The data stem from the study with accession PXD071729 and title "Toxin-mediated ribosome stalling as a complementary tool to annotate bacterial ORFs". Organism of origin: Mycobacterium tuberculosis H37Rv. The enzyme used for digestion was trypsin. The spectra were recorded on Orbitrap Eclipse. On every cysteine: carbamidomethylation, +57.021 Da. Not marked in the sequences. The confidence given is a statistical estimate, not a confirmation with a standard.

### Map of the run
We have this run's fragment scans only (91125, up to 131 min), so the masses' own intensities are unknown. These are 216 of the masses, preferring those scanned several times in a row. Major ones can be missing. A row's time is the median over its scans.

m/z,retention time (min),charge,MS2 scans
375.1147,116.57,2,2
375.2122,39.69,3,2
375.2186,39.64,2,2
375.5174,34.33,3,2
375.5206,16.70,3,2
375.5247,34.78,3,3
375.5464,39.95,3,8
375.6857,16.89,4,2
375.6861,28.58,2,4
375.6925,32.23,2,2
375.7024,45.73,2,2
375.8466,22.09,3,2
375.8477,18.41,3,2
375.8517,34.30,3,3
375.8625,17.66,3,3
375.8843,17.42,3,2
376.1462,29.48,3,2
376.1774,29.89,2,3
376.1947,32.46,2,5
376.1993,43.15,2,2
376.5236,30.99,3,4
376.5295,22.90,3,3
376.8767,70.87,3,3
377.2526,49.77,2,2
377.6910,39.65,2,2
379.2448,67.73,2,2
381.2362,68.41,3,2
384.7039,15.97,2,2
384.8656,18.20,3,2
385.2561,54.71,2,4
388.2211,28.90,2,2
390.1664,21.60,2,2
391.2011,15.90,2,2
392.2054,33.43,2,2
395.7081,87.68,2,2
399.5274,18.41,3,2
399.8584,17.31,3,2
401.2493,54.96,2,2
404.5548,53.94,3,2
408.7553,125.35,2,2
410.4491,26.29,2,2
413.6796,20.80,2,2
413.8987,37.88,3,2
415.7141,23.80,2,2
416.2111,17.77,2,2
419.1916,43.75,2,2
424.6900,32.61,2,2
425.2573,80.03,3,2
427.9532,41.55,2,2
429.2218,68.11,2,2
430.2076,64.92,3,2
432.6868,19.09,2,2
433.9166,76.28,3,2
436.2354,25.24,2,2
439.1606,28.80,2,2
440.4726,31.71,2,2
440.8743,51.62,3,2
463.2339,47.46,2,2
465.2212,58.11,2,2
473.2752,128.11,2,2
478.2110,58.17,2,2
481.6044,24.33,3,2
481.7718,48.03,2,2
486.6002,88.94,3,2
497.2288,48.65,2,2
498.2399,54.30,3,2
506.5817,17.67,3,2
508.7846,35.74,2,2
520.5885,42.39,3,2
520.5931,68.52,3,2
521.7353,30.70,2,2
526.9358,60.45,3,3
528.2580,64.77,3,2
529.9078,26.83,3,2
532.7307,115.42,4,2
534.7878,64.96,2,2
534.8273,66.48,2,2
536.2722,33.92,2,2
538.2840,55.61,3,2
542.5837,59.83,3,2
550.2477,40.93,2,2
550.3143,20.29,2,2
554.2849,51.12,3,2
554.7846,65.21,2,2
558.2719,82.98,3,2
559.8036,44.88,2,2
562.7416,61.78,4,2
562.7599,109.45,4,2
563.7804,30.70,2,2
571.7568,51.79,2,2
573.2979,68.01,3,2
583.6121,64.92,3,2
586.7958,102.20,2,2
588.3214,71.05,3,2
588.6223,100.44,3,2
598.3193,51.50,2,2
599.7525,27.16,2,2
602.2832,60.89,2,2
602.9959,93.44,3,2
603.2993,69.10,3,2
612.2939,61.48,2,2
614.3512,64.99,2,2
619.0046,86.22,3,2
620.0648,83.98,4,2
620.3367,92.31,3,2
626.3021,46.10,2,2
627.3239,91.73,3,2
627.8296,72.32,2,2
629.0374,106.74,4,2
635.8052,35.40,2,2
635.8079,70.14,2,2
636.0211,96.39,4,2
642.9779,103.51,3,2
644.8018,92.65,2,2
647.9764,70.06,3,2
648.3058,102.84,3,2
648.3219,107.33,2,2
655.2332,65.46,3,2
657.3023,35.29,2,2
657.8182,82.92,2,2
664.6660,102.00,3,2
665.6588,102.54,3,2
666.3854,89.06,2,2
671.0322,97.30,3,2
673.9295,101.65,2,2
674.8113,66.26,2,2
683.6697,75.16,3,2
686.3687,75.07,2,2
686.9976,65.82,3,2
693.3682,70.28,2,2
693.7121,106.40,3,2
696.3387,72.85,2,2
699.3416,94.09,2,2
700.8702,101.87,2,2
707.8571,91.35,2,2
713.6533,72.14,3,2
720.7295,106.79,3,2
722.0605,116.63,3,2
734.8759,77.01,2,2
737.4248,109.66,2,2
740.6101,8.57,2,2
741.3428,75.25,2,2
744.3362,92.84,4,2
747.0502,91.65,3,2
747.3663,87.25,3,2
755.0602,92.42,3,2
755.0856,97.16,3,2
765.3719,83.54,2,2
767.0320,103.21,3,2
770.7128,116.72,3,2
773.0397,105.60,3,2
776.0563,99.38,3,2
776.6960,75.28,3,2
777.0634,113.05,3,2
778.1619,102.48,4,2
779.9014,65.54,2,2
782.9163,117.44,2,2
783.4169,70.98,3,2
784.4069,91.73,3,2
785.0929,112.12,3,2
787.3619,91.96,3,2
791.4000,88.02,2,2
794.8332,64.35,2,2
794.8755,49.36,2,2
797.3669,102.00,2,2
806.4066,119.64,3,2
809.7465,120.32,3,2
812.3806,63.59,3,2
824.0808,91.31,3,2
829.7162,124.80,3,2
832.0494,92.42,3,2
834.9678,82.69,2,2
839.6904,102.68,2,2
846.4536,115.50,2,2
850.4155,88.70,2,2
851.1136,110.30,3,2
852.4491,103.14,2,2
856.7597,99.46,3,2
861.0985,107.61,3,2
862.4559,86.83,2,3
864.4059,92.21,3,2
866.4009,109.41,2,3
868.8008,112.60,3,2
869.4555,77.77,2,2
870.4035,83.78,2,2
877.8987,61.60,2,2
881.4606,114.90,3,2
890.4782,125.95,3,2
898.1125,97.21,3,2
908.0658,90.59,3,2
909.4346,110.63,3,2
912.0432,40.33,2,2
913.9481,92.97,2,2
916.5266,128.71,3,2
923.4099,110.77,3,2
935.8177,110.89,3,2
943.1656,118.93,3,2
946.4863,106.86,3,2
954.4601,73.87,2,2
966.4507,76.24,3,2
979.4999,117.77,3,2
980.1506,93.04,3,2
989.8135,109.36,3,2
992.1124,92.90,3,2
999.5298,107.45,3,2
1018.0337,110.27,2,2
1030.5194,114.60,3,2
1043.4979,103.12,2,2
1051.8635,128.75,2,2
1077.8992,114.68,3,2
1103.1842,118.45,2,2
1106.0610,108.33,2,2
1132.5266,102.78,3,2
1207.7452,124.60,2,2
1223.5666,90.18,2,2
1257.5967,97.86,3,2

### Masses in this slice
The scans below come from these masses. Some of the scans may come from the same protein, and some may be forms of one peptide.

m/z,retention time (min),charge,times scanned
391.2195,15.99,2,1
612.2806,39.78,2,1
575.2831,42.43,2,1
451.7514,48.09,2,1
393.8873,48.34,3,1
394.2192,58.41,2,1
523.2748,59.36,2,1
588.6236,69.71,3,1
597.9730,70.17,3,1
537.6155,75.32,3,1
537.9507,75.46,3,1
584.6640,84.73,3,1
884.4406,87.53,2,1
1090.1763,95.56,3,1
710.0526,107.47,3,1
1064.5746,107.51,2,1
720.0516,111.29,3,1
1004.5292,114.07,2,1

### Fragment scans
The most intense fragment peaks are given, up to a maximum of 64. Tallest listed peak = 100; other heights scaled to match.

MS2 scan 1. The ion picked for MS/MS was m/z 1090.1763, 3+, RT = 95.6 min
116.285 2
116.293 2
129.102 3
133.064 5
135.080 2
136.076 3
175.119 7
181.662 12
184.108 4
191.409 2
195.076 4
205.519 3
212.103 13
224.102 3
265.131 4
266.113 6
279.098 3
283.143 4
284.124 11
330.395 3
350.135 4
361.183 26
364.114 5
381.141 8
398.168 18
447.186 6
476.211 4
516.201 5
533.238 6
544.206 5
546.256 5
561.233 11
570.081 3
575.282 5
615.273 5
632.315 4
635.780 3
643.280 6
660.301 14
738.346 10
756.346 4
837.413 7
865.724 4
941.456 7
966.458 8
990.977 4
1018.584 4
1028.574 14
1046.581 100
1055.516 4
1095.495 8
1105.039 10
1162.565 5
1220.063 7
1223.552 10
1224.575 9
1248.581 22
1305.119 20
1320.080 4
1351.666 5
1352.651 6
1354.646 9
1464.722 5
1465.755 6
Peptide call: no confident match

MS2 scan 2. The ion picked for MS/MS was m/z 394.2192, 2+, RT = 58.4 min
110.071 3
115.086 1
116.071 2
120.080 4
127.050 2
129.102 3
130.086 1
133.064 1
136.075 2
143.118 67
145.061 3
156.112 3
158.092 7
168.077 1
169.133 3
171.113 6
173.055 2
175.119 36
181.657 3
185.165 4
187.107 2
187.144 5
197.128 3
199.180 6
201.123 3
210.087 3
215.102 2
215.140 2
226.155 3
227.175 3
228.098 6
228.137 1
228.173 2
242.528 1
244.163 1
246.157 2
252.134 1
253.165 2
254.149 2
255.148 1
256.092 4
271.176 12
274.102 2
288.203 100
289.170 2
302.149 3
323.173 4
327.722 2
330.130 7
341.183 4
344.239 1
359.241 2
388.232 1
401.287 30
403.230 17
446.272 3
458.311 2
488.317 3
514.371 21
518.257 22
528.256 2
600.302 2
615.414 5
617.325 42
Peptide call: GIVDDLR
Reliability: tentative
Also possible: GLVDDIR [speculative]
The I/L forms fit the peaks equally well.
Source protein: Probable FEIII-dicitrate-binding periplasmic lipoprotein FecB (fecB, O53291)
Peak annotations, taking the likeliest candidate:
ion	m/z
a2	143.118
y1-NH3	158.092
b2	171.113
y1	175.119
internal VD-CO	187.107
internal VD	215.102
y2-NH3	271.176
y2	288.203
internal VDD	330.130
y3	403.230
y4	518.257
y5-NH3	600.302
y5	617.325
Another precursor seems to contribute: DGTLILR (2+), giving b2 173.055, b3 274.102, y3 401.287, y4 514.371, y5 615.414

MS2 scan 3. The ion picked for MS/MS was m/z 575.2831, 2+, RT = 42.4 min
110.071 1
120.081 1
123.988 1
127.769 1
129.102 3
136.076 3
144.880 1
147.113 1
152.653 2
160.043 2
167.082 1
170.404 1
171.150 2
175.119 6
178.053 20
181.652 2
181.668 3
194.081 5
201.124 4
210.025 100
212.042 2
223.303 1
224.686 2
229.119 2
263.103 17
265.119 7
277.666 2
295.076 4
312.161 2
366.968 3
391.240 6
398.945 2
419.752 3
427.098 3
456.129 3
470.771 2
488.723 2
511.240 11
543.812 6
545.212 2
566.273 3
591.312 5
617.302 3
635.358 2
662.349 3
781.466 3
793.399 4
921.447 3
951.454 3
Peptide call: VEQMASESLR
Reliability: good
Also possible: n/a
Source protein: Uncharacterized protein (Rv0123, O07173)
Peak annotations:
ion	m/z
y1	175.119
a2	201.124
b2	229.119
prec-H2O²⁺	566.273
y5	591.312
y6	662.349
y8	921.447

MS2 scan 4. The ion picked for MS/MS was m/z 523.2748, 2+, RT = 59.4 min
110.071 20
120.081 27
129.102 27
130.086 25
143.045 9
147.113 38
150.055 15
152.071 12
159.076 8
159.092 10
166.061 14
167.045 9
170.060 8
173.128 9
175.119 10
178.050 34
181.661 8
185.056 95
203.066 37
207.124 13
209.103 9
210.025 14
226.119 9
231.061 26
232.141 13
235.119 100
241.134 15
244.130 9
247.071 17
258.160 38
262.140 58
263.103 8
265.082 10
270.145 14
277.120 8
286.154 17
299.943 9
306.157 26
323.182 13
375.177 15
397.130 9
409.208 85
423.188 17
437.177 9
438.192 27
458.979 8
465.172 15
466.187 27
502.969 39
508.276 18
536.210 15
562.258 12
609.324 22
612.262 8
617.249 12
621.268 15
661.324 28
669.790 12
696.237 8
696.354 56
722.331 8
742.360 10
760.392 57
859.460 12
Peptide call: WVVVNTDGR
Reliability: good
Also possible: n/a
Source protein: Probable conserved transmembrane protein (Rv3843c, P96235)
Peak annotations:
ion	m/z
immonium W	159.092
y1	175.119
y2	232.141
a2	258.160
b2	286.154
y5	562.258
y6	661.324
y7	760.392
y8	859.460

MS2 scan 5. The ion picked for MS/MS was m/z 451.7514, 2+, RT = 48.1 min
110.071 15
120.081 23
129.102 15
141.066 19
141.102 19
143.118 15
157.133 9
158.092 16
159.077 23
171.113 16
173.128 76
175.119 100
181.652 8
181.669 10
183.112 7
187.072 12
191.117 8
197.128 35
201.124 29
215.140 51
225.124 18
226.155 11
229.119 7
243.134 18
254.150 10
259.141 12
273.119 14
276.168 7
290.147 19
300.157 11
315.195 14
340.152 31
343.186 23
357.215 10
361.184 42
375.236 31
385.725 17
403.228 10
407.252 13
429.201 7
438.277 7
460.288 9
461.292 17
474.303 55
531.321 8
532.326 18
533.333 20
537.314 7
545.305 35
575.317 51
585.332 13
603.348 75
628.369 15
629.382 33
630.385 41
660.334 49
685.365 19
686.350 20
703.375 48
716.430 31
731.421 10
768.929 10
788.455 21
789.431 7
Peptide call: ADLEVVTR
Reliability: firm
Also possible: n/a
Source protein: DUF501 domain-containing protein (A4S10_01088, A0A066RVU5)
Peak annotations:
ion	m/z
y1-NH3	158.092
a2	159.077
y1	175.119
b2	187.072
y2-NH3	259.141
y2	276.168
b3	300.157
y3	375.236
b4	429.201
y4	474.303
y5-H2O	585.332
y5	603.348
y6	716.430

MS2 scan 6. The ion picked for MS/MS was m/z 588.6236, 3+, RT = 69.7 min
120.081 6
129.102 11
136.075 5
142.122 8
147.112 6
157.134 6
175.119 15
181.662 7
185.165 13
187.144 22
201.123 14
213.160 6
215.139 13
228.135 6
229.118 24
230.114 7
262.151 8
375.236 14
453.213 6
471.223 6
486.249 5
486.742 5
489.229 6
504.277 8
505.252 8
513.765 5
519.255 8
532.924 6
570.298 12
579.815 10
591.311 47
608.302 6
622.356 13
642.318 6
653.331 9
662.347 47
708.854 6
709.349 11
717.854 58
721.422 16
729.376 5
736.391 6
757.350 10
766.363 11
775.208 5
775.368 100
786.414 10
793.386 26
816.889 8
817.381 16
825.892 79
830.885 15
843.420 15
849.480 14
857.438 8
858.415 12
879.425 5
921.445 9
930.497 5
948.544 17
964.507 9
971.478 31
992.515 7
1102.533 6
Compared with scan 3, the neutral mass is about 614.30 Da heavier. Shared peaks include that scan's y1, y5, y6 and y8. Shifted by that mass: scan 3's b2 to 843.420 (b7 here).
Peptide call: LTDERVEQMASESLR
Reliability: firm
Also possible: n/a
Source protein: Uncharacterized protein (Rv0123, O07173)
Peak annotations:
ion	m/z
y1	175.119
a2	187.144
internal SL	201.123
b2	215.139
y3	375.236
y4	504.277
y5	591.311
y11²⁺	653.331
y6	662.347
y12-H2O²⁺	708.854
y12²⁺	717.854
y13-H2O²⁺	766.363
y13²⁺	775.368
y7	793.386
y14-H2O²⁺	816.889
y14-NH3²⁺	817.381
y14²⁺	825.892
b7	843.420
y8	921.445
b8	971.478
Another precursor seems to contribute: VEVQVAYAIGK (2+), giving y1 147.112, b2 229.118, y6 622.356, y7 721.422, y8 849.480, y9 948.544

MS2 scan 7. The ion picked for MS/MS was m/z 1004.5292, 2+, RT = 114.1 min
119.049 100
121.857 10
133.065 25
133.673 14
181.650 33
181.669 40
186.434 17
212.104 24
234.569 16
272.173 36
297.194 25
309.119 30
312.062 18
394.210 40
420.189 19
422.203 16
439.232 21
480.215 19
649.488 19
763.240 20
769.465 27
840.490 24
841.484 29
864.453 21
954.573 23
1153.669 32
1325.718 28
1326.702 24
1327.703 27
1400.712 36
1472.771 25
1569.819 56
Peptide call: GPGLNPFGDEALALLAAEPR
Reliability: good
Also possible: n/a
Source protein: DUF501 domain-containing protein (A4S10_01088, A0A066RVU5)
Peak annotations:
ion	m/z
b3	212.104
y2	272.173
b5-NH3	422.203
b5	439.232
y7	769.465
y8	840.490
y11	1153.669
y13	1325.718
y14	1472.771
y15	1569.819

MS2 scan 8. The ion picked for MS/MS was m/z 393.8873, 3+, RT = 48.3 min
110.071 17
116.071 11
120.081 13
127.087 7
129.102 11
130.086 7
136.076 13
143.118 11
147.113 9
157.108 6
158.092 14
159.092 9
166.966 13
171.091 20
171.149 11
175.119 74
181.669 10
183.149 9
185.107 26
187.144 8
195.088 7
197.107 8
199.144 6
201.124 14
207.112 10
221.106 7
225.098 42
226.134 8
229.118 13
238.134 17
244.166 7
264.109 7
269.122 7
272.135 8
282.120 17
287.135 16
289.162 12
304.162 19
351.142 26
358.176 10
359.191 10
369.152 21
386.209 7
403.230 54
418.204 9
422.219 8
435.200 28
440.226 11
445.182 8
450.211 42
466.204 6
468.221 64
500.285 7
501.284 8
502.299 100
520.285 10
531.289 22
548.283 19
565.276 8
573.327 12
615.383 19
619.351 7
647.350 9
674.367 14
Peptide call: SHGSVPIVVER
Reliability: firm
Also possible: n/a
Source protein: Zinc metalloprotease Rip1 (rip1, P9WHS3)
Peak annotations:
ion	m/z
immonium H	110.071
y1-H2O	157.108
y1-NH3	158.092
internal VV-CO	171.149
y1	175.119
internal HG	195.088
internal VV	199.144
internal VE-CO	201.124
b2	225.098
internal VE	229.118
b3-H2O	264.109
b3	282.120
y2-NH3	287.135
y2	304.162
b4-H2O	351.142
b4	369.152
y3	403.230
a5	440.226
b5-H2O	450.211
b5	468.221
y4	502.299
b6	565.276
y5	615.383

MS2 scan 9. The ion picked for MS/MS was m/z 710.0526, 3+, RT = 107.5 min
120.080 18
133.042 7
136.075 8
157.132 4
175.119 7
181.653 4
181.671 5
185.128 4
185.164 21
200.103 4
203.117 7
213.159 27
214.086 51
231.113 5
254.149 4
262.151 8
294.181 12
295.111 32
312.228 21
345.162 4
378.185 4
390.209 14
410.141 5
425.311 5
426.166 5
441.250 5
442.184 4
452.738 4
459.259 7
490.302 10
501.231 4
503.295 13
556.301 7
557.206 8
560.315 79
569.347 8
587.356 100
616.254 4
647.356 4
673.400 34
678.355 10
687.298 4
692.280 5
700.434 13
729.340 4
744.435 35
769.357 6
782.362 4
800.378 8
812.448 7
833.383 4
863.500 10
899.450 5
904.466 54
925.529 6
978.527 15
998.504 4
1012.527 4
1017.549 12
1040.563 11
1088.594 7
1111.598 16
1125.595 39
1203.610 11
Peptide call: IVVLSGDQLDALCALGLQSR
Reliability: firm
Also possible: n/a
Source protein: Probable FEIII-dicitrate-binding periplasmic lipoprotein FecB (fecB, O53291)
Peak annotations:
ion	m/z
immonium C(cam)	133.042
internal AL-CO	157.132
y1	175.119
internal AL	185.128
a2	185.164
b2	213.159
y2	262.151
b3	312.228
y3	390.209
b4	425.311
y8²⁺	452.738
y4	503.295
y5	560.315
y6	673.400
y7	744.435
b8	812.448
y8	904.466
b9	925.529
y9	1017.549
b10	1040.563
y10	1088.594
b11	1111.598
y11	1203.610
Another precursor seems to contribute: FM(ox)FDYIPPVFK (2+), giving y2 294.181, b2 295.111, y4 490.302, b4 557.206, y5 587.356, y6 700.434, y7 863.500, y8 978.527, y9 1125.595

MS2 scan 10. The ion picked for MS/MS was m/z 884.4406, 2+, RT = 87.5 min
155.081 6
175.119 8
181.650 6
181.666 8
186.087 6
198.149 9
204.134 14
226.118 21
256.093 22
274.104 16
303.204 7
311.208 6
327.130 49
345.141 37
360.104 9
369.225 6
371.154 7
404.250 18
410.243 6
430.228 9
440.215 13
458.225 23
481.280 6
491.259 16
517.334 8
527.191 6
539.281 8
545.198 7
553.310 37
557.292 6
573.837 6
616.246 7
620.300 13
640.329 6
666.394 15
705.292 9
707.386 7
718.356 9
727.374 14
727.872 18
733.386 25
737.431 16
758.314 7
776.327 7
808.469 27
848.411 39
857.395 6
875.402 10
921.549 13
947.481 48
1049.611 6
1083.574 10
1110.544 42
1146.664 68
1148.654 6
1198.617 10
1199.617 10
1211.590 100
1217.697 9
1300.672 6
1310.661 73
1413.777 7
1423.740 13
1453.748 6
Peptide call: DGTAIVTYVDIESTQR
Reliability: firm
Also possible: n/a
Source protein: Zinc metalloprotease Rip1 (rip1, P9WHS3)
Peak annotations:
ion	m/z
y1	175.119
b3-H2O	256.093
b3	274.104
b4-H2O	327.130
b4	345.141
a5	430.228
b5-H2O	440.215
b5	458.225
y4	491.259
b6-H2O	539.281
b6	557.292
y5	620.300
b7-H2O	640.329
y6	733.386
y7	848.411
y8	947.481
y9	1110.544
y10	1211.590
y11	1310.661
y12	1423.740
Another precursor seems to contribute: EQM(ox)SAAAAVDEDAEAPGAIAALPSPPR (3+), giving y3 369.225, y5 553.310, y6 666.394, b7 705.292, y7 737.431, b8 776.327, y8 808.469, y9 921.549, y11 1049.611, y12 1146.664, y13 1217.697

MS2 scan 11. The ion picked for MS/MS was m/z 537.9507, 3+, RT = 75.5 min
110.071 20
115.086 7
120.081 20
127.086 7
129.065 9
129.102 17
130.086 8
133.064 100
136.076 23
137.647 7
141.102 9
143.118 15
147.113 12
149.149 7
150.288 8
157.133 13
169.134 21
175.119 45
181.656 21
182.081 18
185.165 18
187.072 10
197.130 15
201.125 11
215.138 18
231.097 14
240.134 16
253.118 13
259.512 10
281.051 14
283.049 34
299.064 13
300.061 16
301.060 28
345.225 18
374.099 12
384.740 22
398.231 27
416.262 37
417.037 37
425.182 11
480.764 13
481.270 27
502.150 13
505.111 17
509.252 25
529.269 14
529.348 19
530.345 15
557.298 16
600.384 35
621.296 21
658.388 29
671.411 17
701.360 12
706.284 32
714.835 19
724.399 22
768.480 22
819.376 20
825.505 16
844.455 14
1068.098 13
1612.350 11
Peptide call: LEQCTGPGPAALAGIR selected as M+1
Reliability: firm
Also possible: n/a
Source protein: Zinc metalloprotease Rip1 (rip1, P9WHS3)
Peak annotations:
ion	m/z
y1	175.119
a2	215.138
internal PAA	240.134
y3	345.225
y8²⁺	384.740
y4	416.262
y5	529.348
y6	600.384
y7	671.411
y8	768.480
y9	825.505

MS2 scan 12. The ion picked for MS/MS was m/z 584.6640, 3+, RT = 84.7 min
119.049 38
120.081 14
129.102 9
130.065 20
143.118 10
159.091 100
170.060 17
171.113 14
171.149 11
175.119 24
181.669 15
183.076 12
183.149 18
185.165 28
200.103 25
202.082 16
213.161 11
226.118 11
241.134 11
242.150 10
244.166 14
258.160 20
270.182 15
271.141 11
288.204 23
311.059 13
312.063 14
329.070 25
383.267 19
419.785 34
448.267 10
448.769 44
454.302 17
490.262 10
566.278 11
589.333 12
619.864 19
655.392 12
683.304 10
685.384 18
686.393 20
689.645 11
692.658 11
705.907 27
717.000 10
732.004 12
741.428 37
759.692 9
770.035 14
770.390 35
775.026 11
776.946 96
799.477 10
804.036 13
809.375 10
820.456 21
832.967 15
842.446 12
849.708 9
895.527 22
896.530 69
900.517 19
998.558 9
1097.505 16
Peptide call: AQAATAGIDDLRPALIR
Reliability: firm
Also possible: n/a
Source protein: Dormancy associated translation inhibitor (Rv0079, P9WMA9)
Peak annotations:
ion	m/z
y1	175.119
b2-NH3	183.076
b2	200.103
internal AGI	242.150
b3	271.141
y2	288.204
y7²⁺	419.785
y11²⁺	619.864
y12²⁺	655.392
y13²⁺	705.907
y14²⁺	741.428
y15²⁺	776.946

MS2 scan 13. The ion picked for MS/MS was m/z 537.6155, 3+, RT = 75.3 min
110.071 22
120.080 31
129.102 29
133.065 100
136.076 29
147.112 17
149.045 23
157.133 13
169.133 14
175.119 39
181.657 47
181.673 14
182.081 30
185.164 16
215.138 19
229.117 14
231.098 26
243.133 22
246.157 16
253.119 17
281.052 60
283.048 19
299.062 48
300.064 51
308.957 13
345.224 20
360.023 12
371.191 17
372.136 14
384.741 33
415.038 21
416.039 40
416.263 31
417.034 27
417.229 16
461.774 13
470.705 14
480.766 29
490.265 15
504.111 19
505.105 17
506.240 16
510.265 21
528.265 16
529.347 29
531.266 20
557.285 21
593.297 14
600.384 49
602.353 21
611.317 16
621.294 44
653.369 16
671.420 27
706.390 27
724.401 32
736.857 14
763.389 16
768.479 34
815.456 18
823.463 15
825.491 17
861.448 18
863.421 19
Peptide call: LEQCTGPGPAALAGIR
Reliability: firm
Also possible: n/a
Source protein: Zinc metalloprotease Rip1 (rip1, P9WHS3)
Peak annotations:
ion	m/z
y1	175.119
a2	215.138
b2	243.133
y3	345.224
b3	371.191
y8²⁺	384.741
y4	416.263
y10²⁺	461.774
y5	529.347
y6	600.384
y7	671.420
y8	768.479
y9	825.491

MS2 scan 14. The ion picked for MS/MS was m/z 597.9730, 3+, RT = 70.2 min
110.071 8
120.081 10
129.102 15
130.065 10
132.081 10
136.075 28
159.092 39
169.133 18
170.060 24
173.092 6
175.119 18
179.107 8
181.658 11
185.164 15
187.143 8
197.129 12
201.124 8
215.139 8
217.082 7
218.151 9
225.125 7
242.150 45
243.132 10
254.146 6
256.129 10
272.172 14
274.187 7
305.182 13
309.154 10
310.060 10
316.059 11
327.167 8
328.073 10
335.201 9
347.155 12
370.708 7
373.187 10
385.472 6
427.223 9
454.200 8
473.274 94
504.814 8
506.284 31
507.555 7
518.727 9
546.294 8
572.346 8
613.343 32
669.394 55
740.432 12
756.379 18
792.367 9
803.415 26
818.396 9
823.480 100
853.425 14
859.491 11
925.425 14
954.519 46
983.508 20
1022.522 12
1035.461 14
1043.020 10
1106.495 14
Peptide call: WGLTDHVDQAPVPASAK
Reliability: firm
Also possible: n/a
Source protein: Probable conserved transmembrane protein (Rv3843c, P96235)
Peak annotations:
ion	m/z
immonium H	110.071
y1-H2O	129.102
immonium W	159.092
y2-NH3	201.124
y2	218.151
internal PAS	256.129
y3	305.182
internal PASA	327.167
y7²⁺	335.201
y5	473.274
y6	572.346
y7	669.394
y8	740.432
y16²⁺	803.415
y10	983.508
b9-NH3	1035.461
b10-NH3	1106.495

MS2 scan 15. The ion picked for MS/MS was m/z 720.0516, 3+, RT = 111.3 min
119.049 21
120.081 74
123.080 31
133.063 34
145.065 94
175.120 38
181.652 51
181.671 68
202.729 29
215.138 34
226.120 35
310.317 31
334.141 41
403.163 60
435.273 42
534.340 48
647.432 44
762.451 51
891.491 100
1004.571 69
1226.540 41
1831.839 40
Peptide call: LESGLTPQEAQIEDLVFLR
Reliability: good
Also possible: n/a
Source protein: Exopolysaccharide phosphotransferase CpsY (cpsY, P9WGD1)
Peak annotations:
ion	m/z
immonium F	120.081
y1	175.120
a2	215.138
internal PQ	226.120
y3	435.273
y4	534.340
y5	647.432
y6	762.451
y7	891.491
y8	1004.571

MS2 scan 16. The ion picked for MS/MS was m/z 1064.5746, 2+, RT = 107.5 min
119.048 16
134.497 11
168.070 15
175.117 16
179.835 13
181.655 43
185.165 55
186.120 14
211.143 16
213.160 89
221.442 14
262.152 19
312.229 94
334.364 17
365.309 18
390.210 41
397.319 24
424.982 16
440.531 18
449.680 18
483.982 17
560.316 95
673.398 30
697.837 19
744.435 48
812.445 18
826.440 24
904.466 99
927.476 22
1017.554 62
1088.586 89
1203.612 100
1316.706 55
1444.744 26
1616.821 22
The same neutral mass as scan 9, in a different charge state and at about the same time. Recurring here: that scan's y3, y5, y6, y7, y8, y9, y10 and y11.
Peptide call: IVVLSGDQLDALCALGLQSR
Reliability: firm
Also possible: n/a
Source protein: Probable FEIII-dicitrate-binding periplasmic lipoprotein FecB (fecB, O53291)
Peak annotations:
ion	m/z
y1	175.117
a2	185.165
b2	213.160
y2	262.152
b3	312.229
y3	390.210
y5	560.316
y6	673.398
y7	744.435
b8	812.445
y8	904.466
y9	1017.554
y10	1088.586
y11	1203.612
y12	1316.706
y13	1444.744
y15	1616.821

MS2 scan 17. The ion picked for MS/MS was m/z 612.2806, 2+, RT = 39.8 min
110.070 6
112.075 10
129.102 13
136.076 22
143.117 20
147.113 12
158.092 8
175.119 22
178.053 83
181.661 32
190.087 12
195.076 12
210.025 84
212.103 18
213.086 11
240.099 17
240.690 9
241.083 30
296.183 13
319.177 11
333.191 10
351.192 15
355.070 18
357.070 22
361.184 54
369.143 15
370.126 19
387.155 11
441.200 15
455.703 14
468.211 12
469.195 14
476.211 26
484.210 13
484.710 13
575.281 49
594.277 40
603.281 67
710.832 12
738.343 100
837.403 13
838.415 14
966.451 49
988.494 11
Peptide call: QEEVYVDGER
Reliability: firm
Also possible: n/a
Source protein: Uncharacterized protein (Rv0123, O07173)
Peak annotations:
ion	m/z
immonium Y	136.076
y1-NH3	158.092
y1	175.119
b2-H2O	240.099
b2-NH3	241.083
y3	361.184
b3-H2O	369.143
b3-NH3	370.126
b3	387.155
b4-H2O	468.211
b4-NH3	469.195
y4	476.211
y5	575.281
prec-H2O²⁺	603.281
y6	738.343
y7	837.403
y8	966.451

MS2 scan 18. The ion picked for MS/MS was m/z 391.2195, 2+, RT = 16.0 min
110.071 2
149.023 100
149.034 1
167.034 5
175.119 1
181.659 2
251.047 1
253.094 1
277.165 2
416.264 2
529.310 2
Peptide call: VEHAVAR
Reliability: good
Also possible: n/a
Source protein: Putative toxin Rv3098A/RVBD_3098A (Rv3098A, V5QRX7)
Peak annotations:
ion	m/z
immonium H	110.071
y1	175.119
y5²⁺	277.165
y4	416.264

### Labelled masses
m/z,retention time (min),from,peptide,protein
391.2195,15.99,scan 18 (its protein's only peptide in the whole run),VEHAVAR,Rv3098A (rests on one peptide)
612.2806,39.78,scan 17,QEEVYVDGER,Uncharacterized protein (O07173)
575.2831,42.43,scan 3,VEQMASESLR,Uncharacterized protein (O07173)
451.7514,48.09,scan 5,ADLEVVTR,DUF501 domain-containing protein (A0A066RVU5)
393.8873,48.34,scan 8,SHGSVPIVVER,rip1
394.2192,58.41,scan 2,GIVDDLR (I or L uncertain),fecB
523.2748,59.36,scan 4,WVVVNTDGR,Probable conserved transmembrane protein (P96235)
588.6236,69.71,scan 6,LTDERVEQMASESLR,Uncharacterized protein (O07173)
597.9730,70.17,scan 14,WGLTDHVDQAPVPASAK,Probable conserved transmembrane protein (P96235)
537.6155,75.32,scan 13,LEQCTGPGPAALAGIR,rip1
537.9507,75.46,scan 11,LEQCTGPGPAALAGIR selected as M+1,rip1
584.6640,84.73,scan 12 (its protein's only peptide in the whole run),AQAATAGIDDLRPALIR,Rv0079 (rests on one peptide)
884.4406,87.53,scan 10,DGTAIVTYVDIESTQR,rip1
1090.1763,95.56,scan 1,no label,-
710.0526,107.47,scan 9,IVVLSGDQLDALCALGLQSR,fecB
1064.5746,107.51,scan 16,IVVLSGDQLDALCALGLQSR,fecB
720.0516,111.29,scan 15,LESGLTPQEAQIEDLVFLR,cpsY
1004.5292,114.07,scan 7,GPGLNPFGDEALALLAAEPR,DUF501 domain-containing protein (A0A066RVU5)

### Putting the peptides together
- Scans 2, 9 and 16: 2 peptides of Probable FEIII-dicitrate-binding periplasmic lipoprotein FecB (fecB, O53291). These scans cover residues 92-111 and 346-352 of its 359 residues.
- Scans 3, 6 and 17: 3 peptides of Uncharacterized protein (Rv0123, O07173). These scans cover residues 26-50 of its 122 residues.
- Scans 4 and 14: 2 peptides of Probable conserved transmembrane protein (Rv3843c, P96235). These scans cover residues 99-115 and 316-324 of its 342 residues.
- Scans 5 and 7: 2 peptides of DUF501 domain-containing protein (A4S10_01088, A0A066RVU5). These scans cover residues 5-12 and 133-152 of its 163 residues.
- Scans 8, 10, 11 and 13: 3 peptides of Zinc metalloprotease Rip1 (rip1, P9WHS3). These scans cover residues 150-165 and 191-217 of its 404 residues.